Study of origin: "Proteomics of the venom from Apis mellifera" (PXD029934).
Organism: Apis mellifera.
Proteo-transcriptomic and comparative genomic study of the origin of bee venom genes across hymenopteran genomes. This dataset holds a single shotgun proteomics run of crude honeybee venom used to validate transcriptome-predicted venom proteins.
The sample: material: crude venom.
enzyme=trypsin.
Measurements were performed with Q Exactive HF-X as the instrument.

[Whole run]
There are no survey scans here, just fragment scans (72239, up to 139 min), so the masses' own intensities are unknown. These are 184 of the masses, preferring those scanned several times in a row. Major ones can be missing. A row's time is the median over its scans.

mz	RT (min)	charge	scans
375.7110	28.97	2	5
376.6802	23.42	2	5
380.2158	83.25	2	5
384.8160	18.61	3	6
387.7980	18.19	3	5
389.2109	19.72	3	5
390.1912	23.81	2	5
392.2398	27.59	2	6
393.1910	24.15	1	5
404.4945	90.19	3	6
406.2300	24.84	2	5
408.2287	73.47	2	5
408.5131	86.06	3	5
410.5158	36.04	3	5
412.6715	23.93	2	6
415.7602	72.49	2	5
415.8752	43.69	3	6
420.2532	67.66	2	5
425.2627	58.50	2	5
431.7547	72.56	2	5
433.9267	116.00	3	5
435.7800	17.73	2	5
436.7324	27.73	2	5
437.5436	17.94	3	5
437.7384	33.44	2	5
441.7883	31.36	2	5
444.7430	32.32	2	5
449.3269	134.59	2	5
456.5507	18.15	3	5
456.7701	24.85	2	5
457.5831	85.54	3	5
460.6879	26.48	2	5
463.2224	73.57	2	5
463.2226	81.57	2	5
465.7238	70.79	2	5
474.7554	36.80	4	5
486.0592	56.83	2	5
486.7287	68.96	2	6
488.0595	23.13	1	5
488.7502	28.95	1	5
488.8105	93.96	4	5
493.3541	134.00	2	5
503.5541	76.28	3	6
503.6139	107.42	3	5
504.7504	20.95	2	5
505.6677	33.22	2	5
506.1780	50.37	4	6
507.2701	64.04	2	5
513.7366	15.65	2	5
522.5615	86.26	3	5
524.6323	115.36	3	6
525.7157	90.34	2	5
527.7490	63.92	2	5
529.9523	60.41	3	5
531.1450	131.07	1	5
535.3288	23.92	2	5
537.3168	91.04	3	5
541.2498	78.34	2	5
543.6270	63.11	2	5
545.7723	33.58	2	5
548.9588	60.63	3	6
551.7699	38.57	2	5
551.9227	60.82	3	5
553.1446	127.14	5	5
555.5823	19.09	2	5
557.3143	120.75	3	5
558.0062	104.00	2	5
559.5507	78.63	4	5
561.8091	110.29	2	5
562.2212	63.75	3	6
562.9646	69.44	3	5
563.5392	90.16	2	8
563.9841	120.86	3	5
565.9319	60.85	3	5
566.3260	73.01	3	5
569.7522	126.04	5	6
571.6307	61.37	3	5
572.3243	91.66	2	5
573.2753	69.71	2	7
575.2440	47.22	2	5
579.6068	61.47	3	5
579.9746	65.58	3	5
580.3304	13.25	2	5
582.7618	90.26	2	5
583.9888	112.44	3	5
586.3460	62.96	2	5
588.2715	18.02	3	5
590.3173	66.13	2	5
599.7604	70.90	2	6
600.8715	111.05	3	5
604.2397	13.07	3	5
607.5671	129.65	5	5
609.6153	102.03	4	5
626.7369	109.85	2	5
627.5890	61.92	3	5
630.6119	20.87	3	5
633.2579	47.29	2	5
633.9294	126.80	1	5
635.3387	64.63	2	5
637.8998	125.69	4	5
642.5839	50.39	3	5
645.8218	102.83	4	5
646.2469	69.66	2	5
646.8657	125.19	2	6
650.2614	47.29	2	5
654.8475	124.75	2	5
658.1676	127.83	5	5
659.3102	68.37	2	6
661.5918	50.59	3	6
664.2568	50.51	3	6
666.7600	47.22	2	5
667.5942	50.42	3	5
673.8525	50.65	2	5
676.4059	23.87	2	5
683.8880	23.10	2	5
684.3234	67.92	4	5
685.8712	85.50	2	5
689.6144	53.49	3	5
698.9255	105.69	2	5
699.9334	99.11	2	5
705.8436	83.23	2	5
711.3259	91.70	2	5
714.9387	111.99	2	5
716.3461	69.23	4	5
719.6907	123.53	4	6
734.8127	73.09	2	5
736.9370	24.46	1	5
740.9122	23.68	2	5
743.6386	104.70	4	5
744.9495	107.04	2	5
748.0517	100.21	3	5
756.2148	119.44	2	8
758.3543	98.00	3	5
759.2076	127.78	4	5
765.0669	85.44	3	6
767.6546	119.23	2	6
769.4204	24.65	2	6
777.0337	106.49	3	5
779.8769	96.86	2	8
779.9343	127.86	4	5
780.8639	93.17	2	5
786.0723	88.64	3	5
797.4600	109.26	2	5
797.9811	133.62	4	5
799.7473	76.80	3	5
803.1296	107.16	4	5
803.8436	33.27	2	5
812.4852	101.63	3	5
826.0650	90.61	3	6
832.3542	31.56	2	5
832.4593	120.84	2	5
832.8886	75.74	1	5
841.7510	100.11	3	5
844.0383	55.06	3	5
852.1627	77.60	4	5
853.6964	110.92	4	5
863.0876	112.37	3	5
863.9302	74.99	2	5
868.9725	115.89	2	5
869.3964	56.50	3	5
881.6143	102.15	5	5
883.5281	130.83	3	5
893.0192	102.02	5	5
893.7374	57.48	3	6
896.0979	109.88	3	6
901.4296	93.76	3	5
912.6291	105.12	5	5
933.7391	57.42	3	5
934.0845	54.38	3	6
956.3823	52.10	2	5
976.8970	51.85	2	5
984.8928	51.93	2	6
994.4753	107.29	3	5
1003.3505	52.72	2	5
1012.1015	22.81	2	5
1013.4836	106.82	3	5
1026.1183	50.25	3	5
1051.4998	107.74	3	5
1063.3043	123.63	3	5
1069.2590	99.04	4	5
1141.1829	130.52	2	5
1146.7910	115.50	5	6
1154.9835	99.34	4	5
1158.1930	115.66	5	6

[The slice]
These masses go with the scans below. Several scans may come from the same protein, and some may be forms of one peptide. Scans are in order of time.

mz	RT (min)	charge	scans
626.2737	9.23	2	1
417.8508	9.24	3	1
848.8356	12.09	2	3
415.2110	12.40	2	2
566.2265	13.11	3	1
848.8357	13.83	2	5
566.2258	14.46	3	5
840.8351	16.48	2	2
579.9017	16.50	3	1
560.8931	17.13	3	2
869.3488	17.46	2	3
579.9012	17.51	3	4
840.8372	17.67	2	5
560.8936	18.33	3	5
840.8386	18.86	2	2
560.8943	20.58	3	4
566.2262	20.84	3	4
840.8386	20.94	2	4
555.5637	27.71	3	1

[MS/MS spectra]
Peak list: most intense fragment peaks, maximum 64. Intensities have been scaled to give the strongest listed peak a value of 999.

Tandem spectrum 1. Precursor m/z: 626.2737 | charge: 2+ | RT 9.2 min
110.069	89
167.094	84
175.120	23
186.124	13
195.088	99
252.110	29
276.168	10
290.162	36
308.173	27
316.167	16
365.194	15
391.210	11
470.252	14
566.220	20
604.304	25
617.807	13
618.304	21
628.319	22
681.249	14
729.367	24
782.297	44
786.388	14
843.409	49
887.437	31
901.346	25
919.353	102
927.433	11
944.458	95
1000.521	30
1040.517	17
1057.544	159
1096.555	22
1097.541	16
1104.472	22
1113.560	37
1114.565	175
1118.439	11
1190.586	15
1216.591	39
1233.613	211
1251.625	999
ID: FK(+57.02)HTDAC(+57.02)C(+57.02)R
Confidence: 35%
Not ruled out: (+57.02)-FKHTDAC(+57.02)C(+57.02)R (confidence 5%)
From: Phospholipase A2 (P00630), if the peptide is right
Assignments, assuming the first: 175.120 y1, 566.220 y4, 681.249 y5, 782.297 y6, 919.353 y7, 1104.472 y8, 470.252 b3, 901.346 y7-H2O, 316.167 b2-NH3

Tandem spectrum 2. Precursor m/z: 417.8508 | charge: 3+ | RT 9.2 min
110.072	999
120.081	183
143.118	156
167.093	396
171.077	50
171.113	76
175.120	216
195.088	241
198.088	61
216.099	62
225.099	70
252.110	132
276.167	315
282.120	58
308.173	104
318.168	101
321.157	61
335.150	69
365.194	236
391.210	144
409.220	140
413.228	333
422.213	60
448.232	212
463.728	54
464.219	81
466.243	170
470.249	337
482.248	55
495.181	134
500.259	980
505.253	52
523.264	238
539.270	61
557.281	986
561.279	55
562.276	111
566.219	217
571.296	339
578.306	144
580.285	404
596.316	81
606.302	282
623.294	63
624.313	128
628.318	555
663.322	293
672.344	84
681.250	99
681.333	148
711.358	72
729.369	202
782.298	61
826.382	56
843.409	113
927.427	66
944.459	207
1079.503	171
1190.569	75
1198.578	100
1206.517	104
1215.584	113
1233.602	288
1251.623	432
ID: FKH(+57.02)TDAC(+57.02)C(+57.02)R
Confidence: 35%
Not ruled out: (+57.02)-FKHTDAC(+57.02)C(+57.02)R (confidence 25%); FK(+57.02)HTDAC(+57.02)C(+57.02)R (confidence 20%)
From: Phospholipase A2 (P00630), if the peptide is right
Assignments, assuming the first: 175.120 y1, 335.150 y2, 495.181 y3, 566.219 y4, 681.250 y5, 782.298 y6, 276.167 b2, 470.249 b3, 571.296 b4, 110.072 imm. H, 120.081 imm. F

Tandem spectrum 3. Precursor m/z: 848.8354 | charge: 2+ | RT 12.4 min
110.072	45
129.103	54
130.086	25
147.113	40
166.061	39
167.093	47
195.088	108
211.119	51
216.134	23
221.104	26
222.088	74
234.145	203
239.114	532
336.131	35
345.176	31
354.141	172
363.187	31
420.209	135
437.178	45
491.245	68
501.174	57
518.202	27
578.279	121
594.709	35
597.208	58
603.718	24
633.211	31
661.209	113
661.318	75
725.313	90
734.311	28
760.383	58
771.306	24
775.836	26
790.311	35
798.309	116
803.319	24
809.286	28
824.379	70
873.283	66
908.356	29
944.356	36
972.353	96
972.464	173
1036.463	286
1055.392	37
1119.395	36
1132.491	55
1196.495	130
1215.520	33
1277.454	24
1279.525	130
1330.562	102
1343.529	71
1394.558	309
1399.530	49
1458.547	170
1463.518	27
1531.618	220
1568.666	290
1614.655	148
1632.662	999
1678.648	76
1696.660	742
ID: THDM(+15.99)C(+57.02)PDVM(+15.99)SAGESK
Confidence: 99%
From: Phospholipase A2 (P00630)
Assignments: 147.113 y1, 234.145 y2, 363.187 y3, 420.209 y4, 491.245 y5, 578.279 y6, 725.313 y7, 824.379 y8, 1036.463 y10, 1196.495 y11, 1343.529 y12, 1458.547 y13, 798.309 y14^2, 239.114 b2, 354.141 b3, 501.174 b4, 661.209 b5, 873.283 b7, 972.353 b8, 1119.395 b9, 603.718 b10^2, 1277.454 b11, 1463.518 b13, 129.103 y1-H2O, 130.086 y1-NH3, 216.134 y2-H2O, 345.176 y3-H2O, 661.318 y7-CH4SO, 760.383 y8-CH4SO, 972.464 y10-CH4SO, 1132.491 y11-CH4SO, 1279.525 y12-CH4SO, 1394.558 y13-CH4SO, 1531.618 y14-CH4SO, 221.104 b2-H2O, 336.131 b3-H2O, 437.178 b4-CH4SO, 597.208 b5-CH4SO, 809.286 b7-CH4SO, 908.356 b8-CH4SO, 1055.392 b9-CH4SO, 594.709 b10-H2O^2, 1399.530 b13-CH4SO, 211.119 a2, 633.211 a5, 944.356 a8, 1696.660 precursor, 110.072 imm. H

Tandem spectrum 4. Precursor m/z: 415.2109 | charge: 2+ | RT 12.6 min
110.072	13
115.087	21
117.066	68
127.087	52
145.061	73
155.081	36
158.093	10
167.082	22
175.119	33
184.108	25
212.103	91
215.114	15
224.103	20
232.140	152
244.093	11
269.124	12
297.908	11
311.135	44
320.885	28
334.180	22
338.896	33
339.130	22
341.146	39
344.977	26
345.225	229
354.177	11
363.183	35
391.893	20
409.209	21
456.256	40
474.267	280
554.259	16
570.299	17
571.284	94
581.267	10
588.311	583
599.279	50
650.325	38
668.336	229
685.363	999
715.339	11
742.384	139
ID: SGPNELGR
Confidence: 99%
From: Phospholipase A2 (P00630)
Assignments: 175.119 y1, 232.140 y2, 345.225 y3, 474.267 y4, 588.311 y5, 685.363 y6, 742.384 y7, 145.061 b2, 158.093 y1-NH3, 215.114 y2-NH3, 456.256 y4-H2O, 570.299 y5-H2O, 571.284 y5-NH3, 668.336 y6-NH3, 334.180 y6-H2O^2, 363.183 y7-NH3^2, 224.103 b3-H2O, 339.130 b4-NH3, 117.066 a2, 127.087 internal-GP-CO, 155.081 internal-GP, 184.108 internal-PN-CO, 212.103 internal-PN, 244.093 internal-NE, 269.124 internal-GPN, 341.146 internal-PNE

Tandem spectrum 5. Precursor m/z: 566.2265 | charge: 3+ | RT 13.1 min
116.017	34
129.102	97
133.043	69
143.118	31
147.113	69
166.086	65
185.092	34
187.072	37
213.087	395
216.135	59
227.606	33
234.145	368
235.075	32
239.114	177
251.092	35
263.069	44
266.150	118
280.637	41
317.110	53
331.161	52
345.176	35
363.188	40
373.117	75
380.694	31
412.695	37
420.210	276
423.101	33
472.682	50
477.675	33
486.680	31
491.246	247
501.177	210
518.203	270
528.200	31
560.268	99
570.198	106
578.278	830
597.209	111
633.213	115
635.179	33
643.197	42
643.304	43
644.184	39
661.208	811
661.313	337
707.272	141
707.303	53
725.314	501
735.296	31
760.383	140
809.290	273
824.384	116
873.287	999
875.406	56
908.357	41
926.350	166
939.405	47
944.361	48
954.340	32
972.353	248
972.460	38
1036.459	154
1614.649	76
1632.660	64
The same neutral mass as scan 3, in a different charge state. The peaks in common include scan 3's y2, y3, y4, y5, y6, y7, y8 and y10.
ID: THDM(+15.99)C(+57.02)PDVM(+15.99)SAGESK
Confidence: 99%
From: Phospholipase A2 (P00630)
Assignments: 147.113 y1, 234.145 y2, 363.188 y3, 420.210 y4, 491.246 y5, 578.278 y6, 725.314 y7, 824.384 y8, 412.695 y8^2, 939.405 y9, 1036.459 y10, 239.114 b2, 501.177 b4, 251.092 b4^2, 661.208 b5, 873.287 b7, 972.353 b8, 486.680 b8^2, 129.102 y1-H2O, 216.135 y2-H2O, 345.176 y3-H2O, 560.268 y6-H2O, 280.637 y6-H2O^2, 661.313 y7-CH4SO, 707.303 y7-H2O, 760.383 y8-CH4SO, 380.694 y8-CH4SO^2, 875.406 y9-CH4SO, 972.460 y10-CH4SO, 597.209 b5-CH4SO, 643.197 b5-H2O, 809.290 b7-CH4SO, 908.357 b8-CH4SO, 954.340 b8-H2O, 477.675 b8-H2O^2, 633.213 a5, 944.361 a8, 185.092 internal-PD-CO, 187.072 internal-GE, 213.087 internal-PD, 235.075 internal-M(+15.99)S, 263.069 internal-DM(+15.99), 373.117 internal-C(+57.02)PD, 423.101 internal-DM(+15.99)C(+57.02), 133.043 imm. C(cam)

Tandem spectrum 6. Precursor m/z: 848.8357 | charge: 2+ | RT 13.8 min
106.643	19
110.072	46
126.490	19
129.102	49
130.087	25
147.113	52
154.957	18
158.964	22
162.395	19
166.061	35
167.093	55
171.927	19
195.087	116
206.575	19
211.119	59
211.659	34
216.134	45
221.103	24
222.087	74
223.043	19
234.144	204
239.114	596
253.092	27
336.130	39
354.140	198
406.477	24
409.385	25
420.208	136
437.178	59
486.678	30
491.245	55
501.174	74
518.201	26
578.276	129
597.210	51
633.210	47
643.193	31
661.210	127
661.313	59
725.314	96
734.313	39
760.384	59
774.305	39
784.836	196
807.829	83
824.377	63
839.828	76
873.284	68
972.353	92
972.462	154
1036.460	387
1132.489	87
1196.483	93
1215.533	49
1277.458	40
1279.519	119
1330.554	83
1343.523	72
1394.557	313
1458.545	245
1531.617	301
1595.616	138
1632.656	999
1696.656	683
Same precursor as scan 3. Shared peaks include that scan's y5, y6, y7, y8, y10, y11, y12 and y13.
ID: THDM(+15.99)C(+57.02)PDVM(+15.99)SAGESK
Confidence: 99%
From: Phospholipase A2 (P00630)
Assignments: 147.113 y1, 234.144 y2, 420.208 y4, 491.245 y5, 578.276 y6, 725.314 y7, 824.377 y8, 1036.460 y10, 1196.483 y11, 1343.523 y12, 1458.545 y13, 1595.616 y14, 239.114 b2, 354.140 b3, 501.174 b4, 661.210 b5, 873.284 b7, 972.353 b8, 486.678 b8^2, 1277.458 b11, 129.102 y1-H2O, 130.087 y1-NH3, 216.134 y2-H2O, 661.313 y7-CH4SO, 760.384 y8-CH4SO, 972.462 y10-CH4SO, 1132.489 y11-CH4SO, 1279.519 y12-CH4SO, 1394.557 y13-CH4SO, 1531.617 y14-CH4SO, 221.103 b2-H2O, 336.130 b3-H2O, 437.178 b4-CH4SO, 597.210 b5-CH4SO, 643.193 b5-H2O, 211.119 a2, 633.210 a5, 839.828 precursor-H2O^2, 1696.656 precursor, 253.092 internal-HD, 110.072 imm. H

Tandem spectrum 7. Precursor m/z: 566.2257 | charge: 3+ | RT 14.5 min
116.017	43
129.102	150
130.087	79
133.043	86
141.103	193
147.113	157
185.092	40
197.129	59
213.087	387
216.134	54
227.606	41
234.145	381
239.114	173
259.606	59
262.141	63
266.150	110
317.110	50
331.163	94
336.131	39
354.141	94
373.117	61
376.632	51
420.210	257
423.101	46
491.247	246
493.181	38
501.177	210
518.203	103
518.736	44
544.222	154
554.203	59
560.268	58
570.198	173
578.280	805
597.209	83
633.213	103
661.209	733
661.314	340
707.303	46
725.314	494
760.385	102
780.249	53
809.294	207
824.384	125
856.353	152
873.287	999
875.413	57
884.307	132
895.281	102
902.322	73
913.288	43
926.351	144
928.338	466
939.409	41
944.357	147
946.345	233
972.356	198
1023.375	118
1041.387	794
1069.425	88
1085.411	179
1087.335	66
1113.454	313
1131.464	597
Same neutral mass as scan 3, in a different charge state, but 2 min later. Recurring here: scan 3's b8, y1, y2, y4, y5, y6, y7 and y8.
ID: THDM(+15.99)C(+57.02)PDVM(+15.99)SAGESK
Confidence: 99%
From: Phospholipase A2 (P00630)
Assignments: 147.113 y1, 234.145 y2, 420.210 y4, 491.247 y5, 578.280 y6, 725.314 y7, 824.384 y8, 939.409 y9, 518.736 y10^2, 239.114 b2, 354.141 b3, 501.177 b4, 661.209 b5, 873.287 b7, 972.356 b8, 129.102 y1-H2O, 130.087 y1-NH3, 216.134 y2-H2O, 560.268 y6-H2O, 661.314 y7-CH4SO, 707.303 y7-H2O, 760.385 y8-CH4SO, 875.413 y9-CH4SO, 336.131 b3-H2O, 597.209 b5-CH4SO, 809.294 b7-CH4SO, 633.213 a5, 944.357 a8, 185.092 internal-PD-CO, 213.087 internal-PD, 373.117 internal-C(+57.02)PD, 423.101 internal-DM(+15.99)C(+57.02), 133.043 imm. C(cam)

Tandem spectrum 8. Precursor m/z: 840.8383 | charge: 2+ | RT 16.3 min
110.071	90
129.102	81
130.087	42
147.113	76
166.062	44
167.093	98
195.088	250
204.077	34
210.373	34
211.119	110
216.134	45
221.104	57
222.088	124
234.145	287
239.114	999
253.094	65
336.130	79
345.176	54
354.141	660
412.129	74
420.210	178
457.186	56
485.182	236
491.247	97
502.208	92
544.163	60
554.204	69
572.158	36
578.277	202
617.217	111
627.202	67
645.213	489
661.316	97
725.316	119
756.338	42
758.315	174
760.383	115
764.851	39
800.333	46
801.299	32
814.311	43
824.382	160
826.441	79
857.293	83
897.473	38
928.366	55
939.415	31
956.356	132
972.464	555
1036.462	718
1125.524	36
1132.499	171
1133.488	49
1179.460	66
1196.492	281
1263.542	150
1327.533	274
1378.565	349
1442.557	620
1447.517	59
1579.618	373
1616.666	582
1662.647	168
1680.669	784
Relative to scan 7, this peptide measures about 15.99 Da lighter. The peaks in common include scan 7's y1, y2, y4, y5, y6, y7, y8 and y9. Shifted by that mass: that scan's b4 to 485.182, b5 to 645.213, b7 to 857.293, b8 to 956.356.
ID: THDMC(+57.02)PDVM(+15.99)SAGESK
Confidence: 99%
From: Phospholipase A2 (P00630)
Assignments: 147.113 y1, 234.145 y2, 420.210 y4, 491.247 y5, 578.277 y6, 725.316 y7, 824.382 y8, 939.415 y9, 1036.462 y10, 1196.492 y11, 1327.533 y12, 1442.557 y13, 1579.618 y14, 239.114 b2, 354.141 b3, 485.182 b4, 645.213 b5, 857.293 b7, 956.356 b8, 1447.517 b13, 129.102 y1-H2O, 130.087 y1-NH3, 216.134 y2-H2O, 345.176 y3-H2O, 661.316 y7-CH4SO, 760.383 y8-CH4SO, 972.464 y10-CH4SO, 1132.499 y11-CH4SO, 1179.460 y11-NH3, 1263.542 y12-CH4SO, 1378.565 y13-CH4SO, 221.104 b2-H2O, 336.130 b3-H2O, 627.202 b5-H2O, 211.119 a2, 457.186 a4, 617.217 a5, 928.366 a8, 1680.669 precursor, 253.094 internal-HD, 544.163 internal-HDMC(+57.02), 110.071 imm. H

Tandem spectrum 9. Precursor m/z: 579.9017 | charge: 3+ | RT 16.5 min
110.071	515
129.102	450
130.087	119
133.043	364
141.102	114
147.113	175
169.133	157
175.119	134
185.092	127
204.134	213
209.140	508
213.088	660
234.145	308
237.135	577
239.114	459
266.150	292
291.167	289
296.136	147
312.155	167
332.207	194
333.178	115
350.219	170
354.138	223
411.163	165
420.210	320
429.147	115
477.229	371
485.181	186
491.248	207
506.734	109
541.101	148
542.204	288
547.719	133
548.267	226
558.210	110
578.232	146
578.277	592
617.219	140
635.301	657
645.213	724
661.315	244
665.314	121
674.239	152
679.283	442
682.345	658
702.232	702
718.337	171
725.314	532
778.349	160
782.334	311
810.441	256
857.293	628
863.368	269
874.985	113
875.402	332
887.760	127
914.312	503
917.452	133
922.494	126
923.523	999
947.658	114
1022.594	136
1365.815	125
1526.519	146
ID: unknown

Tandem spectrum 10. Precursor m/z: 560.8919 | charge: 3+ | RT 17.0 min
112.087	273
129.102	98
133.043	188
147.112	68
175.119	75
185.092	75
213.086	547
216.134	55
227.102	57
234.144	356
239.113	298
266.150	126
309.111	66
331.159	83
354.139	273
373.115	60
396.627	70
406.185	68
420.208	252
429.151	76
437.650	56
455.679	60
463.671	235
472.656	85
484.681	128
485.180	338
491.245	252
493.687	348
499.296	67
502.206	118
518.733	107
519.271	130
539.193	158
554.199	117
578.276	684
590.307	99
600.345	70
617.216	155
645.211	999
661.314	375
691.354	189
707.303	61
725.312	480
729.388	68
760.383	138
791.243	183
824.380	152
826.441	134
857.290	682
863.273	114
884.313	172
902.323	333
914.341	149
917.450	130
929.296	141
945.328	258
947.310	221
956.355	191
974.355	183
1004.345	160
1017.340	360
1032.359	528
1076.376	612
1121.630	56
The same neutral mass as scan 8, in a different charge state. Recurring here: that scan's b8, y1, y2, y4, y5, y6, y7 and y8.
ID: THDMC(+57.02)PDVM(+15.99)SAGESK
Confidence: 99%
From: Phospholipase A2 (P00630)
Assignments: 147.112 y1, 234.144 y2, 420.208 y4, 491.245 y5, 578.276 y6, 725.312 y7, 824.380 y8, 518.733 y10^2, 239.113 b2, 354.139 b3, 485.180 b4, 645.211 b5, 857.290 b7, 429.151 b7^2, 956.355 b8, 129.102 y1-H2O, 216.134 y2-H2O, 661.314 y7-CH4SO, 707.303 y7-H2O, 760.383 y8-CH4SO, 617.216 a5, 373.115 internal-C(+57.02)PD, 133.043 imm. C(cam)

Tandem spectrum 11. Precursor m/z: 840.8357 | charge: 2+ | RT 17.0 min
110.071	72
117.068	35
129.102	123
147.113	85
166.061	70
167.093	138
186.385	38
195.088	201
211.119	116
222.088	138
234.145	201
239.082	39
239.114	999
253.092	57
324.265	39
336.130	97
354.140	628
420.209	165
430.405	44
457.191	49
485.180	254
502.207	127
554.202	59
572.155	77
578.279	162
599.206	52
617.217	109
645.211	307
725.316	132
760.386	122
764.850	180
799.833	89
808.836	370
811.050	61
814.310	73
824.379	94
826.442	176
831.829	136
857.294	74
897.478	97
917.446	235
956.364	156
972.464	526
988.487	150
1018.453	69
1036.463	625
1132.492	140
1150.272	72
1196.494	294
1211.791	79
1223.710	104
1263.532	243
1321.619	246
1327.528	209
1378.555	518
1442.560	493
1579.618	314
The same neutral mass as scan 10, at another charge and at about the same time. Shared peaks include scan 10's b7, b8, y1, y2, y4, y6, y7 and y8.
ID: THDMC(+57.02)PDVM(+15.99)SAGESK
Confidence: 99%
From: Phospholipase A2 (P00630)
Assignments: 147.113 y1, 234.145 y2, 420.209 y4, 578.279 y6, 725.316 y7, 824.379 y8, 1036.463 y10, 1196.494 y11, 1327.528 y12, 1442.560 y13, 1579.618 y14, 239.114 b2, 354.140 b3, 485.180 b4, 645.211 b5, 857.294 b7, 956.364 b8, 129.102 y1-H2O, 760.386 y8-CH4SO, 972.464 y10-CH4SO, 1018.453 y10-H2O, 1132.492 y11-CH4SO, 1263.532 y12-CH4SO, 1378.555 y13-CH4SO, 336.130 b3-H2O, 211.119 a2, 617.217 a5, 808.836 precursor-CH4SO^2, 831.829 precursor-H2O^2, 253.092 internal-HD, 110.071 imm. H

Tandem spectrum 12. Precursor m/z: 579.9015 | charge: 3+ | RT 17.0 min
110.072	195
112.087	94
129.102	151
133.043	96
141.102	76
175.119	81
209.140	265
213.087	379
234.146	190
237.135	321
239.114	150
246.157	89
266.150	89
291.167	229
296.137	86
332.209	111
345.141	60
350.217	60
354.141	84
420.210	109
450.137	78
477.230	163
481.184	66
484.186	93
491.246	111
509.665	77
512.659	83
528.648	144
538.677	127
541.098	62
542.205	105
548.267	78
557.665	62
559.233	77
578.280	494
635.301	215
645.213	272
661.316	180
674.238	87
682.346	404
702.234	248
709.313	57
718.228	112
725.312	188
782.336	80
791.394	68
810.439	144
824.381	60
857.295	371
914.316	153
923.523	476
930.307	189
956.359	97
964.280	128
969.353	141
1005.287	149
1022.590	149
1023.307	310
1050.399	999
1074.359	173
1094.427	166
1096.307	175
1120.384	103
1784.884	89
ID: THDMC(+57.02)PDVM(+15.99)SAGE(+57.02)SK
Confidence: 45%
Not ruled out: THDM(+57.02)C(+57.02)PDVM(+15.99)SAGESK (confidence 20%)
From: Phospholipase A2 (P00630), if the peptide is right
Assignments, assuming the first: 234.146 y2, 420.210 y3, 477.230 y4, 548.267 y5, 635.301 y6, 782.336 y7, 239.114 b2, 354.141 b3, 645.213 b5, 857.295 b7, 956.359 b8, 129.102 y1-H2O, 110.072 imm. H, 133.043 imm. C(cam)

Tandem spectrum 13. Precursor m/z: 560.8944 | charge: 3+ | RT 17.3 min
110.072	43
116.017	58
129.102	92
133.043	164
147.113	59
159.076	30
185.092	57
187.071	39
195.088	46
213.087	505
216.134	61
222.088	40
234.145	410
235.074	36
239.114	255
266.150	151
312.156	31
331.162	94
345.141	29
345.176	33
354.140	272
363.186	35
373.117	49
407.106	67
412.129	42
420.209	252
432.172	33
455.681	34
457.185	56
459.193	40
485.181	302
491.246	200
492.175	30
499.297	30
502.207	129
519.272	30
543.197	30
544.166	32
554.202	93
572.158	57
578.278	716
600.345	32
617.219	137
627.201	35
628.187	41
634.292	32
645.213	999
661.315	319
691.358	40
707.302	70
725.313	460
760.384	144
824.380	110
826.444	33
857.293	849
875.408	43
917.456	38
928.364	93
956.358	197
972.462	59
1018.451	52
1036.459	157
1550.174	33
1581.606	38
The same neutral mass as scan 8, in a different charge state. The peaks in common include that scan's y1, y2, y4, y5, y6, y7, y8 and y10.
ID: THDMC(+57.02)PDVM(+15.99)SAGESK
Confidence: 99%
From: Phospholipase A2 (P00630)
Assignments: 147.113 y1, 234.145 y2, 363.186 y3, 420.209 y4, 491.246 y5, 578.278 y6, 725.313 y7, 824.380 y8, 1036.459 y10, 239.114 b2, 354.140 b3, 485.181 b4, 645.213 b5, 857.293 b7, 956.358 b8, 129.102 y1-H2O, 216.134 y2-H2O, 345.176 y3-H2O, 661.315 y7-CH4SO, 707.302 y7-H2O, 760.384 y8-CH4SO, 875.408 y9-CH4SO, 972.462 y10-CH4SO, 1018.451 y10-H2O, 627.201 b5-H2O, 543.197 b9-H2O^2, 457.185 a4, 617.219 a5, 928.364 a8, 159.076 internal-SA, 185.092 internal-PD-CO, 187.071 internal-GE, 213.087 internal-PD, 235.074 internal-M(+15.99)S, 312.156 internal-PDV, 345.141 internal-SAGE, 373.117 internal-C(+57.02)PD, 407.106 internal-DMC(+57.02), 459.193 internal-PDVM(+15.99), 544.166 internal-HDMC(+57.02), 110.072 imm. H, 133.043 imm. C(cam)

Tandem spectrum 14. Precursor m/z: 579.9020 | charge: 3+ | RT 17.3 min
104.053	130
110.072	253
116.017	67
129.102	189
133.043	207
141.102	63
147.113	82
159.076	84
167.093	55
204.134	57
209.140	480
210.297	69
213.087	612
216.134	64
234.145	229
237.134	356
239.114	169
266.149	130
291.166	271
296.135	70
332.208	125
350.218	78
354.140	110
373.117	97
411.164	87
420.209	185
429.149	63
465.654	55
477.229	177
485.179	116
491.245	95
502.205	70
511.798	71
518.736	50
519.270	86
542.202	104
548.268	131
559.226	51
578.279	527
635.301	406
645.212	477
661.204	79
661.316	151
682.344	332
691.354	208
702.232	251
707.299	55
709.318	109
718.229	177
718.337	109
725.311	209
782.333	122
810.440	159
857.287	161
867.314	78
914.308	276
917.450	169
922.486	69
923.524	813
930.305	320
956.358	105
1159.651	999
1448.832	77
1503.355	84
Against scan 5, this peptide measures about 41.03 Da heavier. The peaks in common include that scan's b2, y1 and y2.
ID: THDMC(+57.02)PDVM(+15.99)SAGE(+57.02)SK
Confidence: 70%
From: Phospholipase A2 (P00630), if the peptide is right
Assignments: 147.113 y1, 234.145 y2, 420.209 y3, 477.229 y4, 548.268 y5, 635.301 y6, 782.333 y7, 239.114 b2, 354.140 b3, 485.179 b4, 645.212 b5, 857.287 b7, 429.149 b7^2, 956.358 b8, 129.102 y1-H2O, 216.134 y2-H2O, 718.337 y7-CH4SO, 373.117 internal-C(+57.02)PD, 104.053 imm. M, 110.072 imm. H, 133.043 imm. C(cam)

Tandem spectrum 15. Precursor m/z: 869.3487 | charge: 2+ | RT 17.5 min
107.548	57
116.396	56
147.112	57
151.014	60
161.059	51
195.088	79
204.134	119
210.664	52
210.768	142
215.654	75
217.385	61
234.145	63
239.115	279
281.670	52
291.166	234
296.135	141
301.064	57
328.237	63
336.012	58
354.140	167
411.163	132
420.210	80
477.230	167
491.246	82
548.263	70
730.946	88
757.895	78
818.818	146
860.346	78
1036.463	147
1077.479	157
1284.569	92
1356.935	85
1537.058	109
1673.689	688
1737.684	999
ID: THDM(+15.99)C(+57.02)PDVMSAGE(+57.02)SK
Confidence: 50%
Not ruled out: THDM(+15.99)C(+57.02)PDVMSAGESK(+57.02) (confidence 15%); THDM(+15.99)C(+57.02)PD(+57.02)VMSAGESK (confidence 5%)
From: Phospholipase A2 (P00630), if the peptide is right
Assignments, assuming the first: 147.112 y1, 234.145 y2, 420.210 y3, 477.230 y4, 548.263 y5, 1077.479 y10, 818.818 y14^2, 239.115 b2, 354.140 b3, 860.346 precursor-H2O^2, 1737.684 precursor

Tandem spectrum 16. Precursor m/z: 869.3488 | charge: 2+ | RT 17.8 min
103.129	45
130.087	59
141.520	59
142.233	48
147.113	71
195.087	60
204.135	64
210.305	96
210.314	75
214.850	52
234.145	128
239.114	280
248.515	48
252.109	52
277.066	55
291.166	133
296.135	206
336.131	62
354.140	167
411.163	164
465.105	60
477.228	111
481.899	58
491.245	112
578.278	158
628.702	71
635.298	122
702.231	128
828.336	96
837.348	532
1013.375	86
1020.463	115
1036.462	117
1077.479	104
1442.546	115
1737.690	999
ID: TH(+57.02)DMC(+57.02)PDVM(+15.99)SAGESK
Confidence: 35%
Not ruled out: (+57.02)-THDMC(+57.02)PDVM(+15.99)SAGESK (confidence 30%); THDM(+57.02)C(+57.02)PDVM(+15.99)SAGESK (confidence 5%)
From: Phospholipase A2 (P00630), if the peptide is right
Assignments, assuming the first: 147.113 y1, 234.145 y2, 491.245 y5, 578.278 y6, 1036.462 y10, 1442.546 y13, 296.135 b2, 411.163 b3, 702.231 b5, 1013.375 b8, 130.087 y1-NH3, 837.348 precursor-CH4SO^2, 1737.690 precursor

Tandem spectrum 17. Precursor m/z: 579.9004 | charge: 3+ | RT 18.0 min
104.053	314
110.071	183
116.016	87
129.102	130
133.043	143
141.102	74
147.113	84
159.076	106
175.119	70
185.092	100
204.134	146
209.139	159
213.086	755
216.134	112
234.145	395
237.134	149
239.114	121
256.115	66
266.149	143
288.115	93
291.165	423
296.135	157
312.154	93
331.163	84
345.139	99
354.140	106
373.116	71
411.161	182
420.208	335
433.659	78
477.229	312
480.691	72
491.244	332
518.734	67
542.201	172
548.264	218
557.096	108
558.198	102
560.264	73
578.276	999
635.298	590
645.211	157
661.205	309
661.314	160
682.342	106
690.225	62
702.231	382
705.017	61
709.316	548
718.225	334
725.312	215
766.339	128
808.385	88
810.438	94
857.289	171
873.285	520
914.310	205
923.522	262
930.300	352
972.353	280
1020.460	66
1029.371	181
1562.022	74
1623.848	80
ID: (+57.02)-THDM(+15.99)C(+57.02)PDVMSAGESK
Confidence: 45%
Not ruled out: (+57.02)-THDMC(+57.02)P(+15.99)DVMSAGESK (confidence 20%); TH(+57.02)DM(+15.99)C(+57.02)PDVMSAGESK (confidence 15%); THD(+57.02)M(+15.99)C(+57.02)PDVMSAGESK (confidence 5%)
From: Phospholipase A2 (P00630)
Assignments, assuming the first: 147.113 y1, 234.145 y2, 420.208 y4, 491.244 y5, 578.276 y6, 709.316 y7, 808.385 y8, 1020.460 y10, 159.076 b1, 296.135 b2, 411.161 b3, 558.198 b4, 718.225 b5, 930.300 b7, 1029.371 b8, 129.102 y1-H2O, 216.134 y2-H2O, 560.264 y6-H2O, 312.154 internal-PDV, 345.139 internal-SAGE, 373.116 internal-C(+57.02)PD, 104.053 imm. M, 110.071 imm. H, 133.043 imm. C(cam)

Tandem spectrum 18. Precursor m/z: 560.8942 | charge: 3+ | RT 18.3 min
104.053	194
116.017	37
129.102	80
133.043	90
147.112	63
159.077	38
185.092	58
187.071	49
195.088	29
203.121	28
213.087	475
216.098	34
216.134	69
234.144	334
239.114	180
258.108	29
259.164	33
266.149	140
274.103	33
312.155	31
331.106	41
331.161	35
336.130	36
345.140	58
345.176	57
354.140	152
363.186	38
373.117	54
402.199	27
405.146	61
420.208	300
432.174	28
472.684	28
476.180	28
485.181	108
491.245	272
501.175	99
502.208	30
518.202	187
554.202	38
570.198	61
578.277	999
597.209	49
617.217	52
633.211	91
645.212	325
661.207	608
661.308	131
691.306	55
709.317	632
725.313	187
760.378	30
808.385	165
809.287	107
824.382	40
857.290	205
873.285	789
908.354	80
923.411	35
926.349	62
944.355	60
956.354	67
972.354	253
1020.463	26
Same precursor as scan 13. A modification may sit on another residue here, which would move the fragments between the two sites. Shared peaks include that scan's b2, b3, y1, y2, y3, y4, y5 and y6.
ID: THDM(+15.99)C(+57.02)PDVMSAGESK
Confidence: 99%
From: Phospholipase A2 (P00630)
Assignments: 147.112 y1, 234.144 y2, 363.186 y3, 420.208 y4, 491.245 y5, 578.277 y6, 709.317 y7, 808.385 y8, 923.411 y9, 1020.463 y10, 239.114 b2, 354.140 b3, 501.175 b4, 661.207 b5, 331.106 b5^2, 873.285 b7, 972.354 b8, 129.102 y1-H2O, 216.134 y2-H2O, 345.176 y3-H2O, 402.199 y4-H2O, 691.306 y7-H2O, 336.130 b3-H2O, 597.209 b5-CH4SO, 809.287 b7-CH4SO, 908.354 b8-CH4SO, 633.211 a5, 944.355 a8, 159.077 internal-SA, 185.092 internal-PD-CO, 187.071 internal-GE, 213.087 internal-PD, 216.098 internal-SAG, 258.108 internal-AGE, 274.103 internal-GES, 312.155 internal-PDV, 345.140 internal-SAGE, 373.117 internal-C(+57.02)PD, 104.053 imm. M, 133.043 imm. C(cam)

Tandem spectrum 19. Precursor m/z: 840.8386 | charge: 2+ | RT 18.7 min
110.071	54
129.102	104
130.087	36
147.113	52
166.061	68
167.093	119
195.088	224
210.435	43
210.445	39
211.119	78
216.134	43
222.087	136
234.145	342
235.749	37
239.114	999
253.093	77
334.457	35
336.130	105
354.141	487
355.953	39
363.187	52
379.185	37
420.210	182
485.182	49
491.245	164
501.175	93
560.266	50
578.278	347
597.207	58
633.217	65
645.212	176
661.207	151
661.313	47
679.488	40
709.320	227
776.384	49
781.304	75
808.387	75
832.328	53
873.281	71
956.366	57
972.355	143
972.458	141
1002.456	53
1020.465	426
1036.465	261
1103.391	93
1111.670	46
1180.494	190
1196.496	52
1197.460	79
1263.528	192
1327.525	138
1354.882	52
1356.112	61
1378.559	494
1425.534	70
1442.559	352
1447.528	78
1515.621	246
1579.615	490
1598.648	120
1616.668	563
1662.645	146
Same precursor as scan 8, but 2 min later. A modification may sit on another residue here, which would move the fragments between the two sites. Recurring here: that scan's y1, y2, y4, y5, y6, y12, y13 and y14.
ID: THDM(+15.99)C(+57.02)PDVMSAGESK
Confidence: 99%
From: Phospholipase A2 (P00630)
Assignments: 147.113 y1, 234.145 y2, 363.187 y3, 420.210 y4, 491.245 y5, 578.278 y6, 709.320 y7, 808.387 y8, 1020.465 y10, 1180.494 y11, 1327.525 y12, 1442.559 y13, 1579.615 y14, 239.114 b2, 354.141 b3, 501.175 b4, 661.207 b5, 873.281 b7, 972.355 b8, 1103.391 b9, 1447.528 b13, 129.102 y1-H2O, 130.087 y1-NH3, 216.134 y2-H2O, 560.266 y6-H2O, 1002.456 y10-H2O, 1263.528 y12-CH4SO, 1378.559 y13-CH4SO, 1425.534 y13-NH3, 1515.621 y14-CH4SO, 781.304 y14-H2O^2, 336.130 b3-H2O, 597.207 b5-CH4SO, 1197.460 b11-CH4SO, 211.119 a2, 832.328 precursor-NH3^2, 253.093 internal-HD, 110.071 imm. H

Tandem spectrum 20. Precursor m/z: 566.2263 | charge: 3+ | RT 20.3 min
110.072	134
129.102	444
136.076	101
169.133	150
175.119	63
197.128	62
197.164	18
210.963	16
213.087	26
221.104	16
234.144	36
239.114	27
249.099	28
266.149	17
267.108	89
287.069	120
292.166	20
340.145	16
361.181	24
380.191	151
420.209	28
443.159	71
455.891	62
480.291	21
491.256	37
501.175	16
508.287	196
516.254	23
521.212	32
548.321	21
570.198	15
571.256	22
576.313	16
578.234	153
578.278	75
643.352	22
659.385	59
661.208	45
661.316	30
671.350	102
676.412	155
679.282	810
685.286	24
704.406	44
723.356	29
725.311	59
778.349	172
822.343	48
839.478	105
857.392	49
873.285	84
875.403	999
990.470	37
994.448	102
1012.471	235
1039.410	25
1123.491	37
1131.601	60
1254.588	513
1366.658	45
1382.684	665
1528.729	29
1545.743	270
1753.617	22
ID: THDM(+15.99)C(+57.02)PDVM(+15.99)SAGESK
Confidence: 40%
From: Phospholipase A2 (P00630), if the peptide is right
Assignments: 234.144 y2, 420.209 y4, 578.278 y6, 725.311 y7, 239.114 b2, 501.175 b4, 661.208 b5, 873.285 b7, 129.102 y1-H2O, 661.316 y7-CH4SO, 221.104 b2-H2O, 110.072 imm. H

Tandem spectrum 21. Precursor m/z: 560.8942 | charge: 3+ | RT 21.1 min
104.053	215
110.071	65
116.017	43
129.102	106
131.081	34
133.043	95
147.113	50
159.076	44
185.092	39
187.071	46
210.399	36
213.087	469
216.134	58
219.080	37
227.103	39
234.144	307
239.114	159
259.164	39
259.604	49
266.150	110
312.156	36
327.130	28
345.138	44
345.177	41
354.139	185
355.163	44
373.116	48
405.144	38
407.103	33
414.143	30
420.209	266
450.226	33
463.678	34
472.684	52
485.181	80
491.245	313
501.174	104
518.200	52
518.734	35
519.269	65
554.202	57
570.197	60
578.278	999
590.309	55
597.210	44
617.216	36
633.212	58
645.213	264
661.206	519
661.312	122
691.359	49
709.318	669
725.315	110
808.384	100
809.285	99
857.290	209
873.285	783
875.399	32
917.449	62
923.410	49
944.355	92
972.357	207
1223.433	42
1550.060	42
Same precursor as scan 18, but 3 min later. Recurring here: that scan's y1, y2, y4, y5, y6, y7, y8 and y9.
ID: THDM(+15.99)C(+57.02)PDVMSAGESK
Confidence: 90%
Not ruled out: THDMC(+57.02)P(+15.99)DVMSAGESK (confidence 10%)
From: Phospholipase A2 (P00630)
Assignments, assuming the first: 147.113 y1, 234.144 y2, 420.209 y4, 491.245 y5, 578.278 y6, 709.318 y7, 355.163 y7^2, 808.384 y8, 923.410 y9, 239.114 b2, 354.139 b3, 501.174 b4, 661.206 b5, 873.285 b7, 972.357 b8, 129.102 y1-H2O, 216.134 y2-H2O, 345.177 y3-H2O, 597.210 b5-CH4SO, 809.285 b7-CH4SO, 633.212 a5, 944.355 a8, 131.081 internal-SA-CO, 159.076 internal-SA, 185.092 internal-PD-CO, 187.071 internal-GE, 213.087 internal-PD, 219.080 internal-MS, 312.156 internal-PDV, 345.138 internal-SAGE, 373.116 internal-C(+57.02)PD, 104.053 imm. M, 110.071 imm. H, 133.043 imm. C(cam)

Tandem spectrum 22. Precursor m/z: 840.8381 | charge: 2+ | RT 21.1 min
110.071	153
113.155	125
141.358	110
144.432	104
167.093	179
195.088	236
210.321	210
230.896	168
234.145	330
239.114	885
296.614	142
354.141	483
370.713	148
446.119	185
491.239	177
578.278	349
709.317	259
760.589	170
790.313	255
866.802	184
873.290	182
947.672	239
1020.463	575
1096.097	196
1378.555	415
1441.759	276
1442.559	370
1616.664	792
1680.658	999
The same neutral mass as scan 13, at another charge, but 4 min later. A modification may sit on another residue here, which would move the fragments between the two sites. Shared peaks include that scan's b2, b3, y2 and y6.
ID: THDM(+15.99)C(+57.02)PDVMSAGESK
Confidence: 99%
From: Phospholipase A2 (P00630)
Assignments: 234.145 y2, 578.278 y6, 709.317 y7, 1020.463 y10, 1442.559 y13, 790.313 y14^2, 239.114 b2, 354.141 b3, 873.290 b7, 1378.555 y13-CH4SO, 1680.658 precursor, 110.071 imm. H

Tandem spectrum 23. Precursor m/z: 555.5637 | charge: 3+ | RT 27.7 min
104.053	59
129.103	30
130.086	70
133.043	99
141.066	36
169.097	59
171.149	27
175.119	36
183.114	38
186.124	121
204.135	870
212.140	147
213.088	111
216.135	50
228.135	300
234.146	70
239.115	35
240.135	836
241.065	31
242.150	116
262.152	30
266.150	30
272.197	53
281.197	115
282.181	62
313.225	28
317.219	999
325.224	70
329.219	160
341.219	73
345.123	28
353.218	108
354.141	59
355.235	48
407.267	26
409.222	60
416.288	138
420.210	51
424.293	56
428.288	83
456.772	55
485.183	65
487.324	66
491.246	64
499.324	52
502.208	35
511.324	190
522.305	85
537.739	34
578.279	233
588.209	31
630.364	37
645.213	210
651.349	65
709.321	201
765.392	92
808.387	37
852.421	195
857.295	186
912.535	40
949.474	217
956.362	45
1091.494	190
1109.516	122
Compared with scan 10, the neutral mass is about 15.98 Da lighter. Shared peaks include that scan's b4, b5, b7, b8, y2, y4, y5 and y6. Shifted by that mass: scan 10's y7 to 709.321, y8 to 808.387.
ID: THDMC(+57.02)PDVMSAGESK
Confidence: 99%
From: Phospholipase A2 (P00630)
Assignments: 234.146 y2, 420.210 y4, 491.246 y5, 578.279 y6, 709.321 y7, 808.387 y8, 239.115 b2, 354.141 b3, 485.183 b4, 645.213 b5, 857.295 b7, 956.362 b8, 129.103 y1-H2O, 130.086 y1-NH3, 216.135 y2-H2O, 104.053 imm. M, 133.043 imm. C(cam)

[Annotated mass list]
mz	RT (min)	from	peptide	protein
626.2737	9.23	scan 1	FK(+57.02)HTDAC(+57.02)C(+57.02)R (only a guess)	Phospholipase A2 (P00630), if the peptide is right
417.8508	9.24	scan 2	FKH(+57.02)TDAC(+57.02)C(+57.02)R (only a guess)	Phospholipase A2 (P00630), if the peptide is right
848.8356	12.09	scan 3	THDM(+15.99)C(+57.02)PDVM(+15.99)SAGESK	Phospholipase A2 (P00630)
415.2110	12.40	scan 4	SGPNELGR	Phospholipase A2 (P00630)
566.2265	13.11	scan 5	THDM(+15.99)C(+57.02)PDVM(+15.99)SAGESK	Phospholipase A2 (P00630)
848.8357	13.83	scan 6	THDM(+15.99)C(+57.02)PDVM(+15.99)SAGESK	Phospholipase A2 (P00630)
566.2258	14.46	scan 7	THDM(+15.99)C(+57.02)PDVM(+15.99)SAGESK	Phospholipase A2 (P00630)
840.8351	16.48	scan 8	THDMC(+57.02)PDVM(+15.99)SAGESK	Phospholipase A2 (P00630)
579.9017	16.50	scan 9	unassigned	-
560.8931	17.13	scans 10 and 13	THDMC(+57.02)PDVM(+15.99)SAGESK	Phospholipase A2 (P00630)
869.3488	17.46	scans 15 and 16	THDM(+15.99)C(+57.02)PDVMSAGE(+57.02)SK (only a guess)	Phospholipase A2 (P00630), if the peptide is right
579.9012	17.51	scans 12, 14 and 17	THDMC(+57.02)PDVM(+15.99)SAGE(+57.02)SK (uncertain)	Phospholipase A2 (P00630), if the peptide is right
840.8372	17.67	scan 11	THDMC(+57.02)PDVM(+15.99)SAGESK	Phospholipase A2 (P00630)
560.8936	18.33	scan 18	THDM(+15.99)C(+57.02)PDVMSAGESK	Phospholipase A2 (P00630)
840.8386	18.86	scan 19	THDM(+15.99)C(+57.02)PDVMSAGESK	Phospholipase A2 (P00630)
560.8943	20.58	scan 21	THDM(+15.99)C(+57.02)PDVMSAGESK (site uncertain)	Phospholipase A2 (P00630)
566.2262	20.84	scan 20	THDM(+15.99)C(+57.02)PDVM(+15.99)SAGESK (only a guess)	Phospholipase A2 (P00630), if the peptide is right
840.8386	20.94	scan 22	THDM(+15.99)C(+57.02)PDVMSAGESK	Phospholipase A2 (P00630)
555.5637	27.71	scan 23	THDMC(+57.02)PDVMSAGESK	Phospholipase A2 (P00630)

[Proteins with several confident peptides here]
- Scans 3, 4, 5, 6, 7, 8, 10, 11, 13, 17, 18, 19, 21, 22 and 23: 2 peptides of Phospholipase A2 (P00630). These scans cover residues 49-56 and 66-80 of its 167 residues. Scans 1, 2, 12, 14, 15, 16 and 20 may belong here too.